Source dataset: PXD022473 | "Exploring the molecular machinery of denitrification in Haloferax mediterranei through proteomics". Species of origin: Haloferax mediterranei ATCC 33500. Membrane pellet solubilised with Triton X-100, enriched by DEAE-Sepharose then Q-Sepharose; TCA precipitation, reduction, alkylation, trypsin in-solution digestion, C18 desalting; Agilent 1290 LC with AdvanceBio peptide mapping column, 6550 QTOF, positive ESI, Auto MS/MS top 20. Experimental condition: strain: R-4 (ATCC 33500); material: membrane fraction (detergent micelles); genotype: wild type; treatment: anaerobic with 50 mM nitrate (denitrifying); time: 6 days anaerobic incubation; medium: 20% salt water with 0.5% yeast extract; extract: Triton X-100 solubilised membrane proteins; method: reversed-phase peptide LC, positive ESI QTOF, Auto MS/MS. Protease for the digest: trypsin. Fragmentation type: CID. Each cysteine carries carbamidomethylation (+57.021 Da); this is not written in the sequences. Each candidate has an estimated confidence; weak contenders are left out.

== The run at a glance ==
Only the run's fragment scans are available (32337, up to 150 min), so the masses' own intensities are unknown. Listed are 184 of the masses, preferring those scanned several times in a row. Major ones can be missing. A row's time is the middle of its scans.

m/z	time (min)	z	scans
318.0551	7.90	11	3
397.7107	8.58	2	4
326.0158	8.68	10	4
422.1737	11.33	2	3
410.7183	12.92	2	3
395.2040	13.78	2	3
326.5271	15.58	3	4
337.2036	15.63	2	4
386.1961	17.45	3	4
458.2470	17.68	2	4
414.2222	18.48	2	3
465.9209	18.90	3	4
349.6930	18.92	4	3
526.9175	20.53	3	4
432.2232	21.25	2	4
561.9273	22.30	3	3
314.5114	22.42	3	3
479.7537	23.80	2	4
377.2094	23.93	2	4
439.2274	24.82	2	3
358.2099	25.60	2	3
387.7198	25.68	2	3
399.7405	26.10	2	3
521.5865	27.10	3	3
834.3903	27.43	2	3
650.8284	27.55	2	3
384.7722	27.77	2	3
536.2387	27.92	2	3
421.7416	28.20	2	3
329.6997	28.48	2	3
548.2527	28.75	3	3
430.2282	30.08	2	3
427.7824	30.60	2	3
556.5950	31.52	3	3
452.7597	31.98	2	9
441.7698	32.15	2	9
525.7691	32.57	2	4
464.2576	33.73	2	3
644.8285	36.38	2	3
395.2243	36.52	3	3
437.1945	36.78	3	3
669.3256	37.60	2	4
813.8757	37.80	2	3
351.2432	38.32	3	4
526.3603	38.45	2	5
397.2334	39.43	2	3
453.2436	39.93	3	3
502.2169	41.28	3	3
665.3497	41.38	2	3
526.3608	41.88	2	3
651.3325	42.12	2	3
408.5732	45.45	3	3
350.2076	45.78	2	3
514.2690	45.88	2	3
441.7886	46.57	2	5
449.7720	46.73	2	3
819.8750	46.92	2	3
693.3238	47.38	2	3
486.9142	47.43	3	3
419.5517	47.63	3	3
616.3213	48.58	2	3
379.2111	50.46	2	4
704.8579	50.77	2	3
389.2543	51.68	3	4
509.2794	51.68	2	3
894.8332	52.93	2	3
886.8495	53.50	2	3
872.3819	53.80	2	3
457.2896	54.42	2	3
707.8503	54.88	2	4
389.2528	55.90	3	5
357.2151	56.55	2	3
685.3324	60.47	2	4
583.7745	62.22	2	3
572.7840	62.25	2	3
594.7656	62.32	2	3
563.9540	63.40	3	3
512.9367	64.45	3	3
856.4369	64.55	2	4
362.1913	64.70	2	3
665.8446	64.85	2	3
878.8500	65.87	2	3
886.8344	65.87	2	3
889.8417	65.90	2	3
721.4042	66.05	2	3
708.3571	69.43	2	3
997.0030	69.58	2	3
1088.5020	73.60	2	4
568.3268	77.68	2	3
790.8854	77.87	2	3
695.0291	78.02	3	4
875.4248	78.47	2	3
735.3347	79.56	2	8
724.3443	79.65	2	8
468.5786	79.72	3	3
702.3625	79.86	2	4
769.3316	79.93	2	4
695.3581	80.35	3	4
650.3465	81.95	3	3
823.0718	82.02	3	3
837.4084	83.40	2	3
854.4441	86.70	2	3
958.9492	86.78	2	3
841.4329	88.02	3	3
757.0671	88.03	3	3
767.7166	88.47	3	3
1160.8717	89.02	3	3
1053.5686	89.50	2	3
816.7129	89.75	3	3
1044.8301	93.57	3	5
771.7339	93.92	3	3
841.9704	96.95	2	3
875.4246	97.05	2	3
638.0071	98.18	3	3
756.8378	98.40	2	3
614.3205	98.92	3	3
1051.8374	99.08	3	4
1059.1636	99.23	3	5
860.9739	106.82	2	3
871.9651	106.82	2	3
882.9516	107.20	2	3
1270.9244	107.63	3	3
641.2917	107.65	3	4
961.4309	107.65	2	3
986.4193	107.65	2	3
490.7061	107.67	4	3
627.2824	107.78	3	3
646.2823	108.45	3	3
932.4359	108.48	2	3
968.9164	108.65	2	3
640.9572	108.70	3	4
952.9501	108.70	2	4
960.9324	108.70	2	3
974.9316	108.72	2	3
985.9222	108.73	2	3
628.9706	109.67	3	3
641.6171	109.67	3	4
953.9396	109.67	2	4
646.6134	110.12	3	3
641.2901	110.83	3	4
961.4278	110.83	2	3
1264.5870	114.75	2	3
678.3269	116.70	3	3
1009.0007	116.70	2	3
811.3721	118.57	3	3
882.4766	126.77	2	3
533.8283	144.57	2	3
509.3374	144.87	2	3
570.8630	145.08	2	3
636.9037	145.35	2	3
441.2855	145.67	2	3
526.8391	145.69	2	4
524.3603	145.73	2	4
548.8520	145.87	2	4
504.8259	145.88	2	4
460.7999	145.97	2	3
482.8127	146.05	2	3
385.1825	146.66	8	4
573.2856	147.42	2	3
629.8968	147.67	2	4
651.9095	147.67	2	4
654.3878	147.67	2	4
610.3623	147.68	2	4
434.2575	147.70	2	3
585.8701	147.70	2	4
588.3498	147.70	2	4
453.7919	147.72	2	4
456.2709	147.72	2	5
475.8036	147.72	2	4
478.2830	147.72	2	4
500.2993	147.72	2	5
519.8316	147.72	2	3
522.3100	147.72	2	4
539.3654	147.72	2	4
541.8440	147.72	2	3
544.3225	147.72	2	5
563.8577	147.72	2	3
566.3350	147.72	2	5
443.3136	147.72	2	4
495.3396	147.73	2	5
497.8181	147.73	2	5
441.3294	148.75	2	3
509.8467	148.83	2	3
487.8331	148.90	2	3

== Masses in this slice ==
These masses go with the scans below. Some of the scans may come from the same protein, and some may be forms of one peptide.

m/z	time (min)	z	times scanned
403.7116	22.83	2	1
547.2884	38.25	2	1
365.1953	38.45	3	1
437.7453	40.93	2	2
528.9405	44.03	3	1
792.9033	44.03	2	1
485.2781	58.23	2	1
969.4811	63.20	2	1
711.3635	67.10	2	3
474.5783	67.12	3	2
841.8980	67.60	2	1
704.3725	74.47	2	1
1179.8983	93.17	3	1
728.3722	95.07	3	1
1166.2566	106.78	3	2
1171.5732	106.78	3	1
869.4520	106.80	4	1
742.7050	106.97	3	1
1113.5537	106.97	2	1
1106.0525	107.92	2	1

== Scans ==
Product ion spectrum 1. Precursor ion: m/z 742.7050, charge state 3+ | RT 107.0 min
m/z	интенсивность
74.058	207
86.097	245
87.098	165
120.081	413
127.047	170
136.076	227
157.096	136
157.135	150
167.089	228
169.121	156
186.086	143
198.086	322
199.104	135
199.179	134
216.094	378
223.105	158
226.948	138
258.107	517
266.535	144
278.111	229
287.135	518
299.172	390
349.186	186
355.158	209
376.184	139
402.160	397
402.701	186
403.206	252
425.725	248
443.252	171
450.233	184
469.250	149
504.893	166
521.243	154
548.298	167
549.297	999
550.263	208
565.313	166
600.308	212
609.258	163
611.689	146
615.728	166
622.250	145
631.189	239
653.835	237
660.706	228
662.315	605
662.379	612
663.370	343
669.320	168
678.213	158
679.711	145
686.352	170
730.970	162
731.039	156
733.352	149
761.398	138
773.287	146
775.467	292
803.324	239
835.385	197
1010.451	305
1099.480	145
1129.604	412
Peptide call: [+43.0058]-TAADFLANYSPEQILVTSSR
Est. probability: 90%
Fragment assignments: 349.186 is y3 +SSR | 450.233 is y4 +T | 549.297 is y5 +V | 662.379 is y6 +L | 775.467 is y7 +I | 1129.604 is y10 +PEQ | 565.313 is y10^2+ | 216.094 is b2 +[+43.0058]-TA | 287.135 is b3 +A | 402.160 is b4 +D | 662.315 is b6 +FL | 733.352 is b7 +A | 1010.451 is b9 +NY | 600.308 is y11-NH3^2+ | 198.086 is b2-H2O | 186.086 is int AN | 258.107 is int EQ | 278.111 is int NY | 299.172 is int LAN | 355.158 is int PEQ | 376.184 is int DFL | 86.097 is Imm-L/I | 120.081 is Imm-F | 136.076 is Imm-Y

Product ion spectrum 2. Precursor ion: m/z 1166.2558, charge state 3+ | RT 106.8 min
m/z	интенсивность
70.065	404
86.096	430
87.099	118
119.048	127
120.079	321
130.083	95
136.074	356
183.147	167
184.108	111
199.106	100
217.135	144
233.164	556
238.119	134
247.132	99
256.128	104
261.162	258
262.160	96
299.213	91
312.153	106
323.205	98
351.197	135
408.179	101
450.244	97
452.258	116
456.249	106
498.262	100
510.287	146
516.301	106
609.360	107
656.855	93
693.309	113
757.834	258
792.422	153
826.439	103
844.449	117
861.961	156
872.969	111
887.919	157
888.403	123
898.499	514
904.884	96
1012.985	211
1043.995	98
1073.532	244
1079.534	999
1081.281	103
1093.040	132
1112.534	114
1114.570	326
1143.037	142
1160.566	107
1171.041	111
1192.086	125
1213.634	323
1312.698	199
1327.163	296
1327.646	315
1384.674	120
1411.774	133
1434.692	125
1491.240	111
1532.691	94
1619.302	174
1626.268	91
Peptide call: FIPGTLTNPDYAGYIEPDVVVVTDPIGDAQAVK plus a sodium ion in place of a proton (+21.982 Da), site not determined
Est. probability: 40%
Fragment assignments: 898.499 is y9 | 1114.570 is y11 +TD | 1213.634 is y12 +V | 1312.698 is y13 +V | 656.855 is y13^2+ | 1411.774 is y14 +V | 861.961 is y17^2+ +PDV | 1327.163 is y25^2+ | 1434.692 is y27^2+ +TN | 1491.240 is y28^2+ +L | 1079.534 is y31^3+ +PGT | 261.162 is b2 +FI | 844.449 is b8 | 1532.691 is b14 | 498.262 is b5-H2O | 826.439 is b8-H2O | 233.164 is a2 | 1160.566 is p-NH3^3+ | 238.119 is int PGT-H2O | 256.128 is int PGT | 312.153 is int PDV | 510.287 is int PDVVV | 609.360 is int PDVVVV | 70.065 is Imm-P | 86.096 is Imm-L/I | 120.079 is Imm-F | 136.074 is Imm-Y

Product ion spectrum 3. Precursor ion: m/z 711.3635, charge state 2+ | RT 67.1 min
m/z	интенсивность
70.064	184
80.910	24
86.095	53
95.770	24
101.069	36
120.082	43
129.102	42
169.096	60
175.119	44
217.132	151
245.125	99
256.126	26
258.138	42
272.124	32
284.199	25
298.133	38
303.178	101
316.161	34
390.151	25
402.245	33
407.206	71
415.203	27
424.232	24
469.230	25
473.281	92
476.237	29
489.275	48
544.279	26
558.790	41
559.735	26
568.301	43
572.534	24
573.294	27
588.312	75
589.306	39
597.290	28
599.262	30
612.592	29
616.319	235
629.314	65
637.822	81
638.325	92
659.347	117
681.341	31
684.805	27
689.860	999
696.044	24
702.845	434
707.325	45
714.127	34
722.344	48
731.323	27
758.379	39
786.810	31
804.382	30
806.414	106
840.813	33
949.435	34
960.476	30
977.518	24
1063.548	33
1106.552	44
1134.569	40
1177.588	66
Peptide call: FPAEK[+43.0058]FADAVGAR
Est. probability: 90%
Fragment assignments: 175.119 is y1 +R | 303.178 is y3 +GA | 402.245 is y4 +V | 473.281 is y5 +A | 588.312 is y6 +D | 659.347 is y7 +A | 806.414 is y8 +F | 977.518 is y9 +K[+43.0058] | 1106.552 is y10 +E | 1177.588 is y11 +A | 589.306 is y11^2+ | 637.822 is y12^2+ +P | 245.125 is b2 +FP | 316.161 is b3 +A | 616.319 is b5 +EK[+43.0058] | 949.435 is b8 +FAD | 960.476 is y9-NH3 | 629.314 is y12-NH3^2+ | 217.132 is a2 | 702.845 is p-NH3^2+ | 169.096 is int PA | 70.064 is Imm-P | 120.082 is Imm-F | 638.325 is y12^2+ iso1

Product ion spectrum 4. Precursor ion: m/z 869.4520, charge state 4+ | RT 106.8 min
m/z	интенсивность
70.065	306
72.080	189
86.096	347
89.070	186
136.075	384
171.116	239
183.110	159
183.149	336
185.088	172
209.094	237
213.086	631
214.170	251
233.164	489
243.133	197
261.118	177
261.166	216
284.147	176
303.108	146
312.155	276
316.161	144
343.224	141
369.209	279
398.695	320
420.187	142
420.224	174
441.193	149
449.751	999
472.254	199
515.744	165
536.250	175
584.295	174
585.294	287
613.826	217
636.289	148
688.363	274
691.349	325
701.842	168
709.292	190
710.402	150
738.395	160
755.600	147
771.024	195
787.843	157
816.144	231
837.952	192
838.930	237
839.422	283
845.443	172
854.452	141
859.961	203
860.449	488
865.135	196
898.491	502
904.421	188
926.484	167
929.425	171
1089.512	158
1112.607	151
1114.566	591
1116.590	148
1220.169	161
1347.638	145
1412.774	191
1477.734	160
Peptide call: FIPGTLTNPDYAGYIEPDVVVVTDPIGDAQAVK
Est. probability: 60%
Fragment assignments: 688.363 is y7 | 898.491 is y9 +PI | 449.751 is y9^2+ | 1114.566 is y11 +TD | 926.484 is y18^2+ | 1347.638 is b13 | 233.164 is a2 | 312.155 is int PDV | 369.209 is int IPGT | 441.193 is int EPDV | 70.065 is Imm-P | 72.080 is Imm-V | 86.096 is Imm-L/I | 136.075 is Imm-Y

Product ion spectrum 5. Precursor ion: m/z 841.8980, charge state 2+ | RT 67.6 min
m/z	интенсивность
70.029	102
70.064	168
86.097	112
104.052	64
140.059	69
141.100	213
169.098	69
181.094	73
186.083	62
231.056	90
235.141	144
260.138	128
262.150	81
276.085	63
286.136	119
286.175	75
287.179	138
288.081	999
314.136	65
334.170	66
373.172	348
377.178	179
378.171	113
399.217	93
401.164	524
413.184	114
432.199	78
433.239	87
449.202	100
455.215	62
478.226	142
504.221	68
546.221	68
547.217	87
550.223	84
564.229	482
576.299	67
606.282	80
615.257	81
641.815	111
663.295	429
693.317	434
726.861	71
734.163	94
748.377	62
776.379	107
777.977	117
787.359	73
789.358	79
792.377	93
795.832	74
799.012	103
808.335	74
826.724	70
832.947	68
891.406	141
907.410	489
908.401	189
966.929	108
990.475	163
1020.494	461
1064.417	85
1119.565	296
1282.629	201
Peptide call: DDGLYVLDVSQTDSR
Est. probability: 99%
Fragment assignments: 262.150 is y2 +SR | 377.178 is y3 +D | 478.226 is y4 +T | 606.282 is y5 +Q | 693.317 is y6 +S | 792.377 is y7 +V | 907.410 is y8 +D | 1020.494 is y9 +L | 1119.565 is y10 +V | 1282.629 is y11 +Y | 641.815 is y11^2+ | 726.861 is y13^2+ +GL | 288.081 is b3 +DDG | 401.164 is b4 +L | 564.229 is b5 +Y | 663.295 is b6 +V | 776.379 is b7 +L | 891.406 is b8 +D | 990.475 is b9 +V | 546.221 is b5-H2O | 373.172 is a4 | 286.136 is int DGL | 449.202 is int DGLY | 86.097 is Imm-L/I

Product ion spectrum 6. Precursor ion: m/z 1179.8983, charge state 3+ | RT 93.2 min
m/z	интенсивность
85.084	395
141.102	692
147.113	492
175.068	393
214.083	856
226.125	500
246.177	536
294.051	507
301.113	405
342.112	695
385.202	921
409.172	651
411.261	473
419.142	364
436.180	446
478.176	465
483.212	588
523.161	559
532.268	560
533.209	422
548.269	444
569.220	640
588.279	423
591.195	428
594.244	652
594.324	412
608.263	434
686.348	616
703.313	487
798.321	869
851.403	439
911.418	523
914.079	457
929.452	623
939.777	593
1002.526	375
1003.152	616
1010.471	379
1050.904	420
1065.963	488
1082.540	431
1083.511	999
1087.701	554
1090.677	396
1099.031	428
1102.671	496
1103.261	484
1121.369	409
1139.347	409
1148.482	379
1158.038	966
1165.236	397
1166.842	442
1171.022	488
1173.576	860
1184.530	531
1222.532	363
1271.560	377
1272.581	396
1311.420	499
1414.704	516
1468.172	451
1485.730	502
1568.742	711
Peptide call: none found

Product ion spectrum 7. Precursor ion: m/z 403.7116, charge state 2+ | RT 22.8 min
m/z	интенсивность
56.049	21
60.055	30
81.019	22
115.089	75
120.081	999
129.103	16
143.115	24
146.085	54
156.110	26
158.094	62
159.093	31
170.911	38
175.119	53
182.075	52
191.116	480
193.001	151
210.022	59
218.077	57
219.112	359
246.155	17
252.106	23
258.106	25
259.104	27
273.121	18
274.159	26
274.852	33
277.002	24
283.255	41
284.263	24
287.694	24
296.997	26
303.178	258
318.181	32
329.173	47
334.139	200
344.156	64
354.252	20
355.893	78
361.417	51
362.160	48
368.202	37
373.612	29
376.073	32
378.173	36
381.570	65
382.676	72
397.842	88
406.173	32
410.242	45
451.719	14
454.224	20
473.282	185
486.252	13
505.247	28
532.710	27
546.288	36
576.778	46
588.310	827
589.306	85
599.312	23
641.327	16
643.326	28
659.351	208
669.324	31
Compared with scan 3, the neutral mass is about 615.30 Da lighter. Recurring here: that scan's y1, y3, y5, y6 and y7. Moved by the same mass: that scan's b8 to 334.139 (b3 here).
Peptide call: FADAVGAR
Est. probability: 99%
Fragment assignments: 175.119 is y1 +R | 246.155 is y2 +A | 303.178 is y3 +G | 473.282 is y5 +AV | 588.310 is y6 +D | 659.351 is y7 +A | 219.112 is b2 +FA | 334.139 is b3 +D | 158.094 is y1-NH3 | 191.116 is a2 | 258.106 is int ADA | 120.081 is Imm-F

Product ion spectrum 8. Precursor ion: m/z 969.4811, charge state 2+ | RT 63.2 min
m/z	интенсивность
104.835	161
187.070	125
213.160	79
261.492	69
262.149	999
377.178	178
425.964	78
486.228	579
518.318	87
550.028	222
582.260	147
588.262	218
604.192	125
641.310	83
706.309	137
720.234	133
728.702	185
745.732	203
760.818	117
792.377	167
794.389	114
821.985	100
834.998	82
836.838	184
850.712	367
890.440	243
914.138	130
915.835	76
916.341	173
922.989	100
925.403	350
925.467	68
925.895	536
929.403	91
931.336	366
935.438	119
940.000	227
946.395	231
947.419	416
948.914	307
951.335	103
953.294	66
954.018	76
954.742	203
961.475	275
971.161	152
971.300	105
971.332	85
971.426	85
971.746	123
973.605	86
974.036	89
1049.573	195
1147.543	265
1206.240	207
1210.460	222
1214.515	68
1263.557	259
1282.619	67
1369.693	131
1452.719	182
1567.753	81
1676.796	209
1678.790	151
Relative to scan 5, this peptide measures about 255.17 Da heavier. Recurring here: that scan's y2, y3, y7 and y11.
Peptide call: VRDDGLYVLDVSQTDSR
Est. probability: 90%
Fragment assignments: 262.149 is y2 +SR | 377.178 is y3 +D | 792.377 is y7 | 1282.619 is y11 | 1452.719 is y13 +GL | 1567.753 is y14 +D | 486.228 is b4 | 1676.796 is b15 | 588.262 is y5-H2O

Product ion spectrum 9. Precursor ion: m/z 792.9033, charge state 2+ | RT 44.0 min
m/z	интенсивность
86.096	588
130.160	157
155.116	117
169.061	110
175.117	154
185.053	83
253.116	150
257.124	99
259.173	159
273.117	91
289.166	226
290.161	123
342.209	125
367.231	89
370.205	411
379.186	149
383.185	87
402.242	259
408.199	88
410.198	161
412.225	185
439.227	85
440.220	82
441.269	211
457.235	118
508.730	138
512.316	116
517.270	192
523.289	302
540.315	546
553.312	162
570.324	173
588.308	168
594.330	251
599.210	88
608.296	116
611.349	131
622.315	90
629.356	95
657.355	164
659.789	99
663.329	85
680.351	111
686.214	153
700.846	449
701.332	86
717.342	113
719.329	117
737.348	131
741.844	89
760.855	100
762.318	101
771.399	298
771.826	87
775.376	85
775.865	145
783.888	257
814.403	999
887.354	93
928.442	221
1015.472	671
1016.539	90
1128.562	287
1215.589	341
Peptide call: LAGQSISNPEADINR
Est. probability: 99%
Fragment assignments: 175.117 is y1 +R | 289.166 is y2 +N | 402.242 is y3 +I | 517.270 is y4 +D | 588.308 is y5 +A | 717.342 is y6 +E | 814.403 is y7 +P | 928.442 is y8 +N | 1015.472 is y9 +S | 1128.562 is y10 +I | 1215.589 is y11 +S | 608.296 is y11^2+ | 700.846 is y13^2+ +GQ | 370.205 is b4 | 457.235 is b5 +S | 570.324 is b6 +I | 657.355 is b7 +S | 771.399 is b8 +N | 663.329 is y12-H2O^2+ | 439.227 is b5-H2O | 440.220 is b5-NH3 | 342.209 is a4 | 629.356 is a7 | 783.888 is p-H2O^2+ | 257.124 is int AGQ | 273.117 is int GQS | 86.096 is Imm-L/I

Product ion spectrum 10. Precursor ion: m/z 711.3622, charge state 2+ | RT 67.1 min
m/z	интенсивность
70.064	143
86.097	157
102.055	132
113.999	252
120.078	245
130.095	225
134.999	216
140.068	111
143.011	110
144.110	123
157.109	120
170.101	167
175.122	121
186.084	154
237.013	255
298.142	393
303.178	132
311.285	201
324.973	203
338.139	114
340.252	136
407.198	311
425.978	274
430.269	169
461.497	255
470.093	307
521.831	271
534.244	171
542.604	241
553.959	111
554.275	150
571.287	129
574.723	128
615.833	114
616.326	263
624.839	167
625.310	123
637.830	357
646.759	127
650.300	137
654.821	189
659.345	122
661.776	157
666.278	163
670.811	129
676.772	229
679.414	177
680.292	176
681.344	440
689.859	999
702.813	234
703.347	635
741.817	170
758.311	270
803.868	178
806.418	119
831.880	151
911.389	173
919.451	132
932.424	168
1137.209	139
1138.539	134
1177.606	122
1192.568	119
Peptide call: FPAEK[+43.0058]FADAVGAR
Est. probability: 35%
Fragment assignments: 175.122 is y1 +R | 303.178 is y3 +GA | 659.345 is y7 | 806.418 is y8 +F | 1177.606 is y11 +AEK[+43.0058] | 637.830 is y12^2+ +P | 157.109 is y1-H2O | 571.287 is y6-NH3 | 932.424 is b8-NH3 | 70.064 is Imm-P | 102.055 is Imm-E

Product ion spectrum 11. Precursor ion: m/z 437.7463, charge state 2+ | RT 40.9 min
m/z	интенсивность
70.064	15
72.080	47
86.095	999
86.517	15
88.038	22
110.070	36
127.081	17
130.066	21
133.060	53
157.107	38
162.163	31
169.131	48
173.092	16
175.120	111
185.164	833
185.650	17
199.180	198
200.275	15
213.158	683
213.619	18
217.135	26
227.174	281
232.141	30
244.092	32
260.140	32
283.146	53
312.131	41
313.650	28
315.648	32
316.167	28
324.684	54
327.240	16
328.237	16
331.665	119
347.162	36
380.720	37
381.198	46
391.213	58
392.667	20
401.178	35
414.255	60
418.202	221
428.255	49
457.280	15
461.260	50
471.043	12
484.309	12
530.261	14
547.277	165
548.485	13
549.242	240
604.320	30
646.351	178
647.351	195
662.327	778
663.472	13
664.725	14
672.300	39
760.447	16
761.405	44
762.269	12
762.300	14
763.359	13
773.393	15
Peptide call: IVLMADGR
Est. probability: 99%
Fragment assignments: 175.120 is y1 +R | 232.141 is y2 +G | 347.162 is y3 +D | 418.202 is y4 +A | 549.242 is y5 +M | 662.327 is y6 +L | 331.665 is y6^2+ | 761.405 is y7 +V | 381.198 is y7^2+ | 213.158 is b2 +IV | 457.280 is b4 +LM | 157.107 is y1-H2O | 401.178 is y4-NH3 | 185.164 is a2 | 244.092 is int ADG | 316.167 is int LMA | 72.080 is Imm-V | 86.095 is Imm-L/I | 88.038 is Imm-D

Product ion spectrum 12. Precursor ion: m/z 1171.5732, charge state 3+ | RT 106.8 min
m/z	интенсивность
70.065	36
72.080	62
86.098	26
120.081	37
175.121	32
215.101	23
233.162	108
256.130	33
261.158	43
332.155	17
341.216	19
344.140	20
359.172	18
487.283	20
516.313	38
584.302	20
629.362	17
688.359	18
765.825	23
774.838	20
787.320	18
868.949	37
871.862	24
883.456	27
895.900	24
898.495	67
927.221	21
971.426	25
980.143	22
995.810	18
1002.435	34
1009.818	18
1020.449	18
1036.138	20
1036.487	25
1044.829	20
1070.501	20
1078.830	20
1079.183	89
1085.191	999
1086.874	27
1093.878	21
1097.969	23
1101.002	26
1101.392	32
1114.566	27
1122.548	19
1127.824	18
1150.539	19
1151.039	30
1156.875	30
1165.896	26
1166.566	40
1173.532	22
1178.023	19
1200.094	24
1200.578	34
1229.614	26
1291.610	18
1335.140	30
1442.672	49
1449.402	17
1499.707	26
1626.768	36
Peptide call: FIPGTLTNPDYAGYIEPDVVVVTDPIGDAQAVK, carrying a calcium ion in place of two protons (+37.947 Da) at an undetermined site
Est. probability: 40%
Fragment assignments: 516.313 is y5 | 688.359 is y7 +GD | 898.495 is y9 +PI | 1114.566 is y11 +TD | 1335.140 is y25^2+ | 1442.672 is y27^2+ +TN | 1626.768 is y31^2+ | 1122.548 is y32^3+ +I | 261.158 is b2 +FI | 629.362 is b6 | 233.162 is a2 | 1165.896 is p-NH3^3+ | 256.130 is int PGT | 584.302 is int PGTLTN | 70.065 is Imm-P | 72.080 is Imm-V | 86.098 is Imm-L/I | 120.081 is Imm-F

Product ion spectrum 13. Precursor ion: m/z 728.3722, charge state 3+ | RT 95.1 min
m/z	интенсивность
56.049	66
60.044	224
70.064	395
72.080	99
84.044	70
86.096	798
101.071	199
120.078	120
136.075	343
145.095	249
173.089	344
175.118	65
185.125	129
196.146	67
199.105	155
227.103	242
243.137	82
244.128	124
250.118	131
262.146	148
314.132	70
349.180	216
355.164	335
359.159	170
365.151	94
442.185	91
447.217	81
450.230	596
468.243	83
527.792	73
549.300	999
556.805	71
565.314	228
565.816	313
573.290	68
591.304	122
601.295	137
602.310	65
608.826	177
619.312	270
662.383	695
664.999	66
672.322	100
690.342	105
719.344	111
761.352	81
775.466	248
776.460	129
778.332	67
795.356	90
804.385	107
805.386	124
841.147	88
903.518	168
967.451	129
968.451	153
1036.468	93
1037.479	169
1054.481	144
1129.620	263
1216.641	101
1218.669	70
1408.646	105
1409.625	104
Compared with scan 1, this peptide measures about 43.00 Da lighter. Recurring here: that scan's y3, y4, y5, y6, y7, y10 and y10^2+. Moved by the same mass: that scan's b2 to 173.089, b4 to 359.159, b6 to 619.312, b7 to 690.342, b9 to 967.451.
Peptide call: TAADFLANYSPEQILVTSSR
Est. probability: 99%
Fragment assignments: 175.118 is y1 +R | 262.146 is y2 +S | 349.180 is y3 +S | 450.230 is y4 +T | 549.300 is y5 +V | 662.383 is y6 +L | 775.466 is y7 +I | 903.518 is y8 +Q | 1129.620 is y10 +PE | 565.314 is y10^2+ | 1216.641 is y11 +S | 608.826 is y11^2+ | 173.089 is b2 +TA | 244.128 is b3 +A | 359.159 is b4 +D | 619.312 is b6 +FL | 690.342 is b7 +A | 804.385 is b8 +N | 967.451 is b9 +Y | 1054.481 is b10 +S | 1408.646 is b13 +PEQ | 556.805 is y10-NH3^2+ | 601.295 is b6-H2O | 672.322 is b7-H2O | 1036.468 is b10-H2O | 145.095 is a2 | 227.103 is int PE | 314.132 is int SPE | 468.243 is int PEQI | 60.044 is Imm-S | 70.064 is Imm-P | 72.080 is Imm-V | 84.044 is Imm-E-H2O | 86.096 is Imm-L/I | 101.071 is Imm-Q | 120.078 is Imm-F | 136.075 is Imm-Y | 565.816 is y10^2+ iso1 | 968.451 is b9 iso1

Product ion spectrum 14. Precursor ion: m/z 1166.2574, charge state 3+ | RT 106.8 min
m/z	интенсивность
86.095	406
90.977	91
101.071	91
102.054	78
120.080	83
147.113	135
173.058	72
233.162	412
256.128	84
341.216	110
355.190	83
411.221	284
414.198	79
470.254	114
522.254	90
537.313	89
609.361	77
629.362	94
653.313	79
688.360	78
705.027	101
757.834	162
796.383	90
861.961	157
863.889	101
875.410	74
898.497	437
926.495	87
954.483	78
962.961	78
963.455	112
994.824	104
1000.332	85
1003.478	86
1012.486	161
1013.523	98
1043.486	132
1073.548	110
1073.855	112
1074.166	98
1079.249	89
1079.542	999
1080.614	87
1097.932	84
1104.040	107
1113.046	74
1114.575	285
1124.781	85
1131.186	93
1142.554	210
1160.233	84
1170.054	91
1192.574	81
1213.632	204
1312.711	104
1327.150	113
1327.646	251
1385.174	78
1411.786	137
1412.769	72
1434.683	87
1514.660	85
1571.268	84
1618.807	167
Peptide call: FIPGTLTNPDYAGYIEPDVVVVTDPIGDAQAVK + a sodium ion in place of a proton (+21.982 Da) (site open)
Est. probability: 40%
Fragment assignments: 147.113 is y1 +K | 688.360 is y7 | 898.497 is y9 +PI | 1013.523 is y10 +D | 1114.575 is y11 +T | 1213.632 is y12 +V | 1312.711 is y13 +V | 1411.786 is y14 +V | 861.961 is y17^2+ +PDV | 926.495 is y18^2+ +E | 1327.150 is y25^2+ | 1434.683 is y27^2+ +TN | 1618.807 is y31^2+ | 1079.542 is y31^3+ | 629.362 is b6 | 233.162 is a2 | 1160.233 is p-H2O^3+ | 256.128 is int PGT | 411.221 is int PDVV | 609.361 is int PDVVVV | 86.095 is Imm-L/I | 101.071 is Imm-Q | 102.054 is Imm-E | 120.080 is Imm-F | 1327.646 is y25^2+ iso1

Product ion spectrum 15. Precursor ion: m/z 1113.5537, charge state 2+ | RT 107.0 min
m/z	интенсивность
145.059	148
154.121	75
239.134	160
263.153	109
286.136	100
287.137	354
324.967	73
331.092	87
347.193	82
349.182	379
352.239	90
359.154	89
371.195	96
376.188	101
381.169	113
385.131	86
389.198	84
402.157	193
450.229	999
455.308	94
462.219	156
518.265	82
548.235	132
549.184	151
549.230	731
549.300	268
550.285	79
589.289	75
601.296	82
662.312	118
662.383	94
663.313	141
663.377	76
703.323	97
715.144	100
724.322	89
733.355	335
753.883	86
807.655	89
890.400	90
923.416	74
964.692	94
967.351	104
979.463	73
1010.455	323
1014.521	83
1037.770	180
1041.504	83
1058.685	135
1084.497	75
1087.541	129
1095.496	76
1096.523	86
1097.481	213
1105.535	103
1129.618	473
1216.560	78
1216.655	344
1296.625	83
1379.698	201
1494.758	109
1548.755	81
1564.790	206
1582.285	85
Same neutral mass as scan 1, at another charge and at about the same time. Recurring here: that scan's b6, b7, b9, y3, y4, y5, y6 and y10.
Peptide call: [+43.0058]-TAADFLANYSPEQILVTSSR
Est. probability: 90%
Fragment assignments: 349.182 is y3 +SSR | 450.229 is y4 +T | 549.300 is y5 +V | 662.383 is y6 +L | 1129.618 is y10 | 1216.655 is y11 +S | 1379.698 is y12 +Y | 1564.790 is y14 +AN | 145.059 is b1 +[+43.0058]-T | 287.137 is b3 +AA | 402.157 is b4 +D | 549.230 is b5 +F | 662.312 is b6 +L | 733.355 is b7 +A | 1010.455 is b9 +NY | 1097.481 is b10 +S | 376.188 is int DFL

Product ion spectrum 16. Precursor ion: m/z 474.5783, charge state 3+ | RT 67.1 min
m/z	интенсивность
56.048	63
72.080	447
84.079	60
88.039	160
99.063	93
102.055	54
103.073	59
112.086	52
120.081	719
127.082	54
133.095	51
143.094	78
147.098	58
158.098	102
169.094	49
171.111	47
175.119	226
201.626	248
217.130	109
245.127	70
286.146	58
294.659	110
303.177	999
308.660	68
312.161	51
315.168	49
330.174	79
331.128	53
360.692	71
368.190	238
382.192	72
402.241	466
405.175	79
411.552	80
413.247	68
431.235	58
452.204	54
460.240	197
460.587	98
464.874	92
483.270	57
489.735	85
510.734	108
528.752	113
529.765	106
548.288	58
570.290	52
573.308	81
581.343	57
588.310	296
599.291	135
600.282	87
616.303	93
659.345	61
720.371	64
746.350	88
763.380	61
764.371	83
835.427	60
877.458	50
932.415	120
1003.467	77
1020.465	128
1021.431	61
The same neutral mass as scan 3, in a different charge state and at about the same time. Shared peaks include scan 3's b2, y1, y3, y4, y6 and y7.
Peptide call: FPAEK[+43.0058]FADAVGAR
Est. probability: 85%
Fragment assignments: 175.119 is y1 +R | 303.177 is y3 +GA | 402.241 is y4 +V | 201.626 is y4^2+ | 588.310 is y6 +DA | 294.659 is y6^2+ | 659.345 is y7 +A | 330.174 is y7^2+ | 245.127 is b2 +FP | 616.303 is b5 +AEK[+43.0058] | 308.660 is b5^2+ | 763.380 is b6 +F | 382.192 is b6^2+ | 1020.465 is b9 +ADA | 510.734 is b9^2+ | 286.146 is y3-NH3 | 570.290 is y6-H2O | 599.291 is b5-NH3 | 746.350 is b6-NH3 | 932.415 is b8-NH3 | 1003.467 is b9-NH3 | 217.130 is a2 | 171.111 is int AV | 405.175 is int FADA | 72.080 is Imm-V | 88.039 is Imm-D | 102.055 is Imm-E | 112.086 is Imm-R-NH3 | 120.081 is Imm-F

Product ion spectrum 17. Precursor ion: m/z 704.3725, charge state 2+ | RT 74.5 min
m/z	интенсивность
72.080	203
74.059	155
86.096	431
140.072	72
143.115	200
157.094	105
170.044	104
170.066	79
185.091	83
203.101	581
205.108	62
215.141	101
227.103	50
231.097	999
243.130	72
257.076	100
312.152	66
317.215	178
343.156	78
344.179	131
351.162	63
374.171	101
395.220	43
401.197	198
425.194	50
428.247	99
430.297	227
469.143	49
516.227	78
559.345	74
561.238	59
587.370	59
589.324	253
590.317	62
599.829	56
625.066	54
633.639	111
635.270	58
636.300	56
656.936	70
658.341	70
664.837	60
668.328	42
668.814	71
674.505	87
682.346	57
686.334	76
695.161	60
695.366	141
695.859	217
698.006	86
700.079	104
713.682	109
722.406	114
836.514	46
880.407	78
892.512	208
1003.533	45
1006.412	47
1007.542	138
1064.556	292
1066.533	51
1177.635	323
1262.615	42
Peptide call: TELGDGIYEIGLK
Est. probability: 99%
Fragment assignments: 317.215 is y3 +GLK | 430.297 is y4 +I | 559.345 is y5 +E | 722.406 is y6 +Y | 892.512 is y8 +GI | 1007.542 is y9 +D | 1064.556 is y10 +G | 1177.635 is y11 +L | 589.324 is y11^2+ | 231.097 is b2 +TE | 344.179 is b3 +L | 401.197 is b4 +G | 516.227 is b5 +D | 686.334 is b7 +GI | 668.328 is b7-H2O | 74.059 is a1 | 203.101 is a2 | 658.341 is a7 | 695.366 is p-H2O^2+ | 695.859 is p-NH3^2+ | 86.096 is Imm-L/I

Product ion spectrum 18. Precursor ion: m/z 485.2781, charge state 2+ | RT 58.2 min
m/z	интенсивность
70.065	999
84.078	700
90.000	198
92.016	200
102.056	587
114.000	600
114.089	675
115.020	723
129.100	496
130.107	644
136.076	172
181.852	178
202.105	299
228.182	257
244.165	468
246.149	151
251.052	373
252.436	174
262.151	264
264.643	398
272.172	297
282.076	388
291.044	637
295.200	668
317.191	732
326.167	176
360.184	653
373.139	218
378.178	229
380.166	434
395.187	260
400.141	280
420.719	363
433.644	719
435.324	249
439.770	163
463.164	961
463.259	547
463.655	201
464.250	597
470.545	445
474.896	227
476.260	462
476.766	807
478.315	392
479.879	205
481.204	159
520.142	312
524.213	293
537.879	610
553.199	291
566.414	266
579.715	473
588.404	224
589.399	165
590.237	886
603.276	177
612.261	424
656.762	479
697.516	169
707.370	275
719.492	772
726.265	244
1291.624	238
Peptide call: not identified

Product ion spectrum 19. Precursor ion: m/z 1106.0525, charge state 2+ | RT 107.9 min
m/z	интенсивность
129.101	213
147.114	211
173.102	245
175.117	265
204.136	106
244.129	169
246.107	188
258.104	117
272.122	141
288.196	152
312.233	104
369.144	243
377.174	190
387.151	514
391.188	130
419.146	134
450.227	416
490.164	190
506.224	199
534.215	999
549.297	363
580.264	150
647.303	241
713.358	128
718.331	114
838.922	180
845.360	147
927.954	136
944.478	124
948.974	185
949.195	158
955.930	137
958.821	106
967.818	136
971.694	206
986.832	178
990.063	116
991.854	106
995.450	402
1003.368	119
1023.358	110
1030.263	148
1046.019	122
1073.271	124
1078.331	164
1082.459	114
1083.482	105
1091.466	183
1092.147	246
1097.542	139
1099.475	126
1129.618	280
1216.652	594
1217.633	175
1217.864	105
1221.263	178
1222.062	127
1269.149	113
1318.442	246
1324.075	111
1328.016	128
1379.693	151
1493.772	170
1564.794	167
Compared with scan 13, this peptide measures about 28.00 Da heavier. Shared peaks include that scan's y1, y4, y5, y10 and y11. Shifted by that mass: scan 13's b3 to 272.122, b4 to 387.151, b6 to 647.303, b7 to 718.331, b9 to 995.450.
Peptide call: [+27.9949]-TAADFLANYSPEQILVTSSR
Est. probability: 85%
Fragment assignments: 175.117 is y1 +R | 450.227 is y4 +TSS | 549.297 is y5 +V | 1129.618 is y10 | 1216.652 is y11 +S | 1379.693 is y12 +Y | 1493.772 is y13 +N | 1564.794 is y14 +A | 272.122 is b3 +[+27.9949]-TAA | 387.151 is b4 +D | 534.215 is b5 +F | 647.303 is b6 +L | 718.331 is b7 +A | 995.450 is b9 +NY | 1082.459 is b10 +S | 369.144 is b4-H2O | 244.129 is a3 | 506.224 is a5 | 1097.542 is p-NH3^2+

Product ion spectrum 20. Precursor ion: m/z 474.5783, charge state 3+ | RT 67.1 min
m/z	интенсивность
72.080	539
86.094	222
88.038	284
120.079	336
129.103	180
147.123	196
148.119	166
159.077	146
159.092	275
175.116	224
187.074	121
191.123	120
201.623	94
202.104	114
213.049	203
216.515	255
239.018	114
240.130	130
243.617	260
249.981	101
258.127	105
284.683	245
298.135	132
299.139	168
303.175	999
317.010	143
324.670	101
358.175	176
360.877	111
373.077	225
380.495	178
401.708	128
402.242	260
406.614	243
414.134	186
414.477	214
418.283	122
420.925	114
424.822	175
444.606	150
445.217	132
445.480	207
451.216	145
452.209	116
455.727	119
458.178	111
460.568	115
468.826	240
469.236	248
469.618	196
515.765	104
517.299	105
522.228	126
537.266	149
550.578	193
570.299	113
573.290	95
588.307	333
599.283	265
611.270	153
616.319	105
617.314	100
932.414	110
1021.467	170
Same precursor as scan 16 and at about the same time. A modification may sit on another residue here, which would move the fragments between the two sites. The peaks in common include that scan's y1, y3, y4, y4^2+ and y6.
Peptide call: [+43.0058]-FPAEKFADAVGAR
Est. probability: 65%
Could also be: FPAEK[+43.0058]FADAVGAR - 20%
The peaks do not settle the modification site.
Fragment assignments for the leading candidate: 175.116 is y1 +R | 303.175 is y3 +GA | 402.242 is y4 +V | 201.623 is y4^2+ | 588.307 is y6 +DA | 616.319 is b5 | 570.299 is y6-H2O | 599.283 is b5-NH3 | 932.414 is b8-NH3 | 298.135 is int PAE | 72.080 is Imm-V | 88.038 is Imm-D | 120.079 is Imm-F

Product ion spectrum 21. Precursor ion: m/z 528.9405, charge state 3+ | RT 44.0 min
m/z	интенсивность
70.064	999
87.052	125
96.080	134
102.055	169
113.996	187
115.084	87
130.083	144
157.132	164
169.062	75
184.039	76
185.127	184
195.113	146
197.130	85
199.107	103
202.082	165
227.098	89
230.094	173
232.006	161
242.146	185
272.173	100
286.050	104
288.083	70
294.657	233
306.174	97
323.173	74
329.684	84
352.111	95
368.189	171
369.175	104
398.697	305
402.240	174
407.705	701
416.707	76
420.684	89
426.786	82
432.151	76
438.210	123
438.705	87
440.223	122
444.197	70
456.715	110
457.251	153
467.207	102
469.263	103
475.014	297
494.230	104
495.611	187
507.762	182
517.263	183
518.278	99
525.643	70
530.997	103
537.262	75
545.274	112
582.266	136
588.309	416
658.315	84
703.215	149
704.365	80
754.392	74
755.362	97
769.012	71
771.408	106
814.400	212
The same neutral mass as scan 9, at another charge and at about the same time. The peaks in common include that scan's b8, y3, y4, y5 and y7.
Peptide call: LAGQSISNPEADINR
Est. probability: 90%
Fragment assignments: 402.240 is y3 +INR | 517.263 is y4 +D | 588.309 is y5 +A | 294.657 is y5^2+ | 814.400 is y7 +PE | 407.705 is y7^2+ | 185.127 is b2 +LA | 242.146 is b3 +G | 771.408 is b8 | 398.697 is y7-H2O^2+ | 440.223 is b5-NH3 | 157.132 is a2 | 202.082 is int SN | 70.064 is Imm-P | 102.055 is Imm-E

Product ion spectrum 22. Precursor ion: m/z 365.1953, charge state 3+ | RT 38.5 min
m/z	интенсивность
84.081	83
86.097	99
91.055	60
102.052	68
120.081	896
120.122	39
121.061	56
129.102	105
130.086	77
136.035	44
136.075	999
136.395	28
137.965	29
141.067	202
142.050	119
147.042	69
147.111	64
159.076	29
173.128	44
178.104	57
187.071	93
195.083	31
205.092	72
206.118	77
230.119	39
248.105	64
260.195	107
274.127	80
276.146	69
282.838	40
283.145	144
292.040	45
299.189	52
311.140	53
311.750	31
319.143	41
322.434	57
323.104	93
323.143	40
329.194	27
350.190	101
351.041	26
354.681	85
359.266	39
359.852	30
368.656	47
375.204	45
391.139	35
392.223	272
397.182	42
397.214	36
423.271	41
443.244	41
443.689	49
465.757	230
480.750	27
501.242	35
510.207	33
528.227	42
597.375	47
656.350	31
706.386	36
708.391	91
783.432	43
Peptide call: YFGETHVLK
Est. probability: 99%
Fragment assignments: 147.111 is y1 +K | 260.195 is y2 +L | 359.266 is y3 +V | 597.375 is y5 +TH | 299.189 is y5^2+ | 783.432 is y7 +GE | 392.223 is y7^2+ | 465.757 is y8^2+ +F | 311.140 is b2 +YF | 129.102 is y1-H2O | 130.086 is y1-NH3 | 283.145 is a2 | 159.076 is int GE-CO | 187.071 is int GE | 84.081 is Imm-K-NH3 | 86.097 is Imm-L/I | 120.081 is Imm-F | 136.075 is Imm-Y

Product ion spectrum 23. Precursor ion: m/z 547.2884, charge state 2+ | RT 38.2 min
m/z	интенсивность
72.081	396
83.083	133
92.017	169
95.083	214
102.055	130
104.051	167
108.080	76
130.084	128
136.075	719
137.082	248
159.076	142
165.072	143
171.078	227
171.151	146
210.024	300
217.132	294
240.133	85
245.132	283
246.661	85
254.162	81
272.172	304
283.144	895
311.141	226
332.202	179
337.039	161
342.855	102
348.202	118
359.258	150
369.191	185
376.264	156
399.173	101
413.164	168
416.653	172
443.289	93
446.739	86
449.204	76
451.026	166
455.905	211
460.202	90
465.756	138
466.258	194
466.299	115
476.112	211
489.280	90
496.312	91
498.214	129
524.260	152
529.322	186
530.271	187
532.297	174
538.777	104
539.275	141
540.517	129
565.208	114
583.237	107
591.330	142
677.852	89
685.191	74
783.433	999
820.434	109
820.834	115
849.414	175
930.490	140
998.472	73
The same neutral mass as scan 22, at another charge and at about the same time. Shared peaks include that scan's b2, y7 and y8^2+.
Peptide call: YFGETHVLK
Est. probability: 75%
Fragment assignments: 783.433 is y7 | 930.490 is y8 +F | 465.756 is y8^2+ | 311.141 is b2 +YF | 130.084 is y1-NH3 | 283.144 is a2 | 538.777 is p-NH3^2+ | 72.081 is Imm-V | 102.055 is Imm-E | 136.075 is Imm-Y

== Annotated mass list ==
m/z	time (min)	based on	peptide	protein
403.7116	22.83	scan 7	FADAVGAR	rps2P
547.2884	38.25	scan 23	YFGETHVLK (uncertain)	glnQ, if the peptide is right
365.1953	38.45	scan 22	YFGETHVLK	glnQ
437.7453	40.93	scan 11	IVLMADGR	glnQ
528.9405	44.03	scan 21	LAGQSISNPEADINR	glnQ
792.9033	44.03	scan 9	LAGQSISNPEADINR	glnQ
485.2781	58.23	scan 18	not assigned	-
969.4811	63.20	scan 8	VRDDGLYVLDVSQTDSR	rps2P
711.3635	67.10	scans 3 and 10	FPAEK[+43.0058]FADAVGAR	rps2P
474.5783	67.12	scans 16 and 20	FPAEK[+43.0058]FADAVGAR	rps2P
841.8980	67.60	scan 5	DDGLYVLDVSQTDSR	rps2P
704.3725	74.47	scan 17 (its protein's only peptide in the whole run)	TELGDGIYEIGLK	Uncharacterized protein (A0A4P8P9E7) (rests on one peptide)
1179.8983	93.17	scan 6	not assigned	-
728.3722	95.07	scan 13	TAADFLANYSPEQILVTSSR	rps2P
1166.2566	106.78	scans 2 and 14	FIPGTLTNPDYAGYIEPDVVVVTDPIGDAQAVK and a sodium ion in place of a proton (+21.982 Da), position not fixed by the fragments (only a guess)	rps2P, if the peptide is right
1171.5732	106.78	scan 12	FIPGTLTNPDYAGYIEPDVVVVTDPIGDAQAVK with a calcium ion in place of two protons (+37.947 Da); the site is not settled (only a guess)	rps2P, if the peptide is right
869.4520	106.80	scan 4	FIPGTLTNPDYAGYIEPDVVVVTDPIGDAQAVK (uncertain)	rps2P, if the peptide is right
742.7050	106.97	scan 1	[+43.0058]-TAADFLANYSPEQILVTSSR	rps2P
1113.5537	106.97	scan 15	[+43.0058]-TAADFLANYSPEQILVTSSR	rps2P
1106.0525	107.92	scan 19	[+27.9949]-TAADFLANYSPEQILVTSSR	rps2P

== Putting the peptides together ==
- Scans 1, 3, 5, 7, 8, 13, 15, 16, 19 and 20: 5 peptides of Small ribosomal subunit protein uS2 (rps2P, I3R899). These scans cover residues 102-118, 121-140 and 145-157 of its 261 residues. Scans 2, 4, 10, 12 and 14 may belong here too.
- Scans 9, 11, 21 and 22: 3 peptides of ABC-type glutamine/glutamate/polar amino acids transport system, ATP-binding protein (glnQ, I3R7B4). These scans cover residues 12-20, 62-76 and 208-215 of its 242 residues. Scan 23 may belong here too.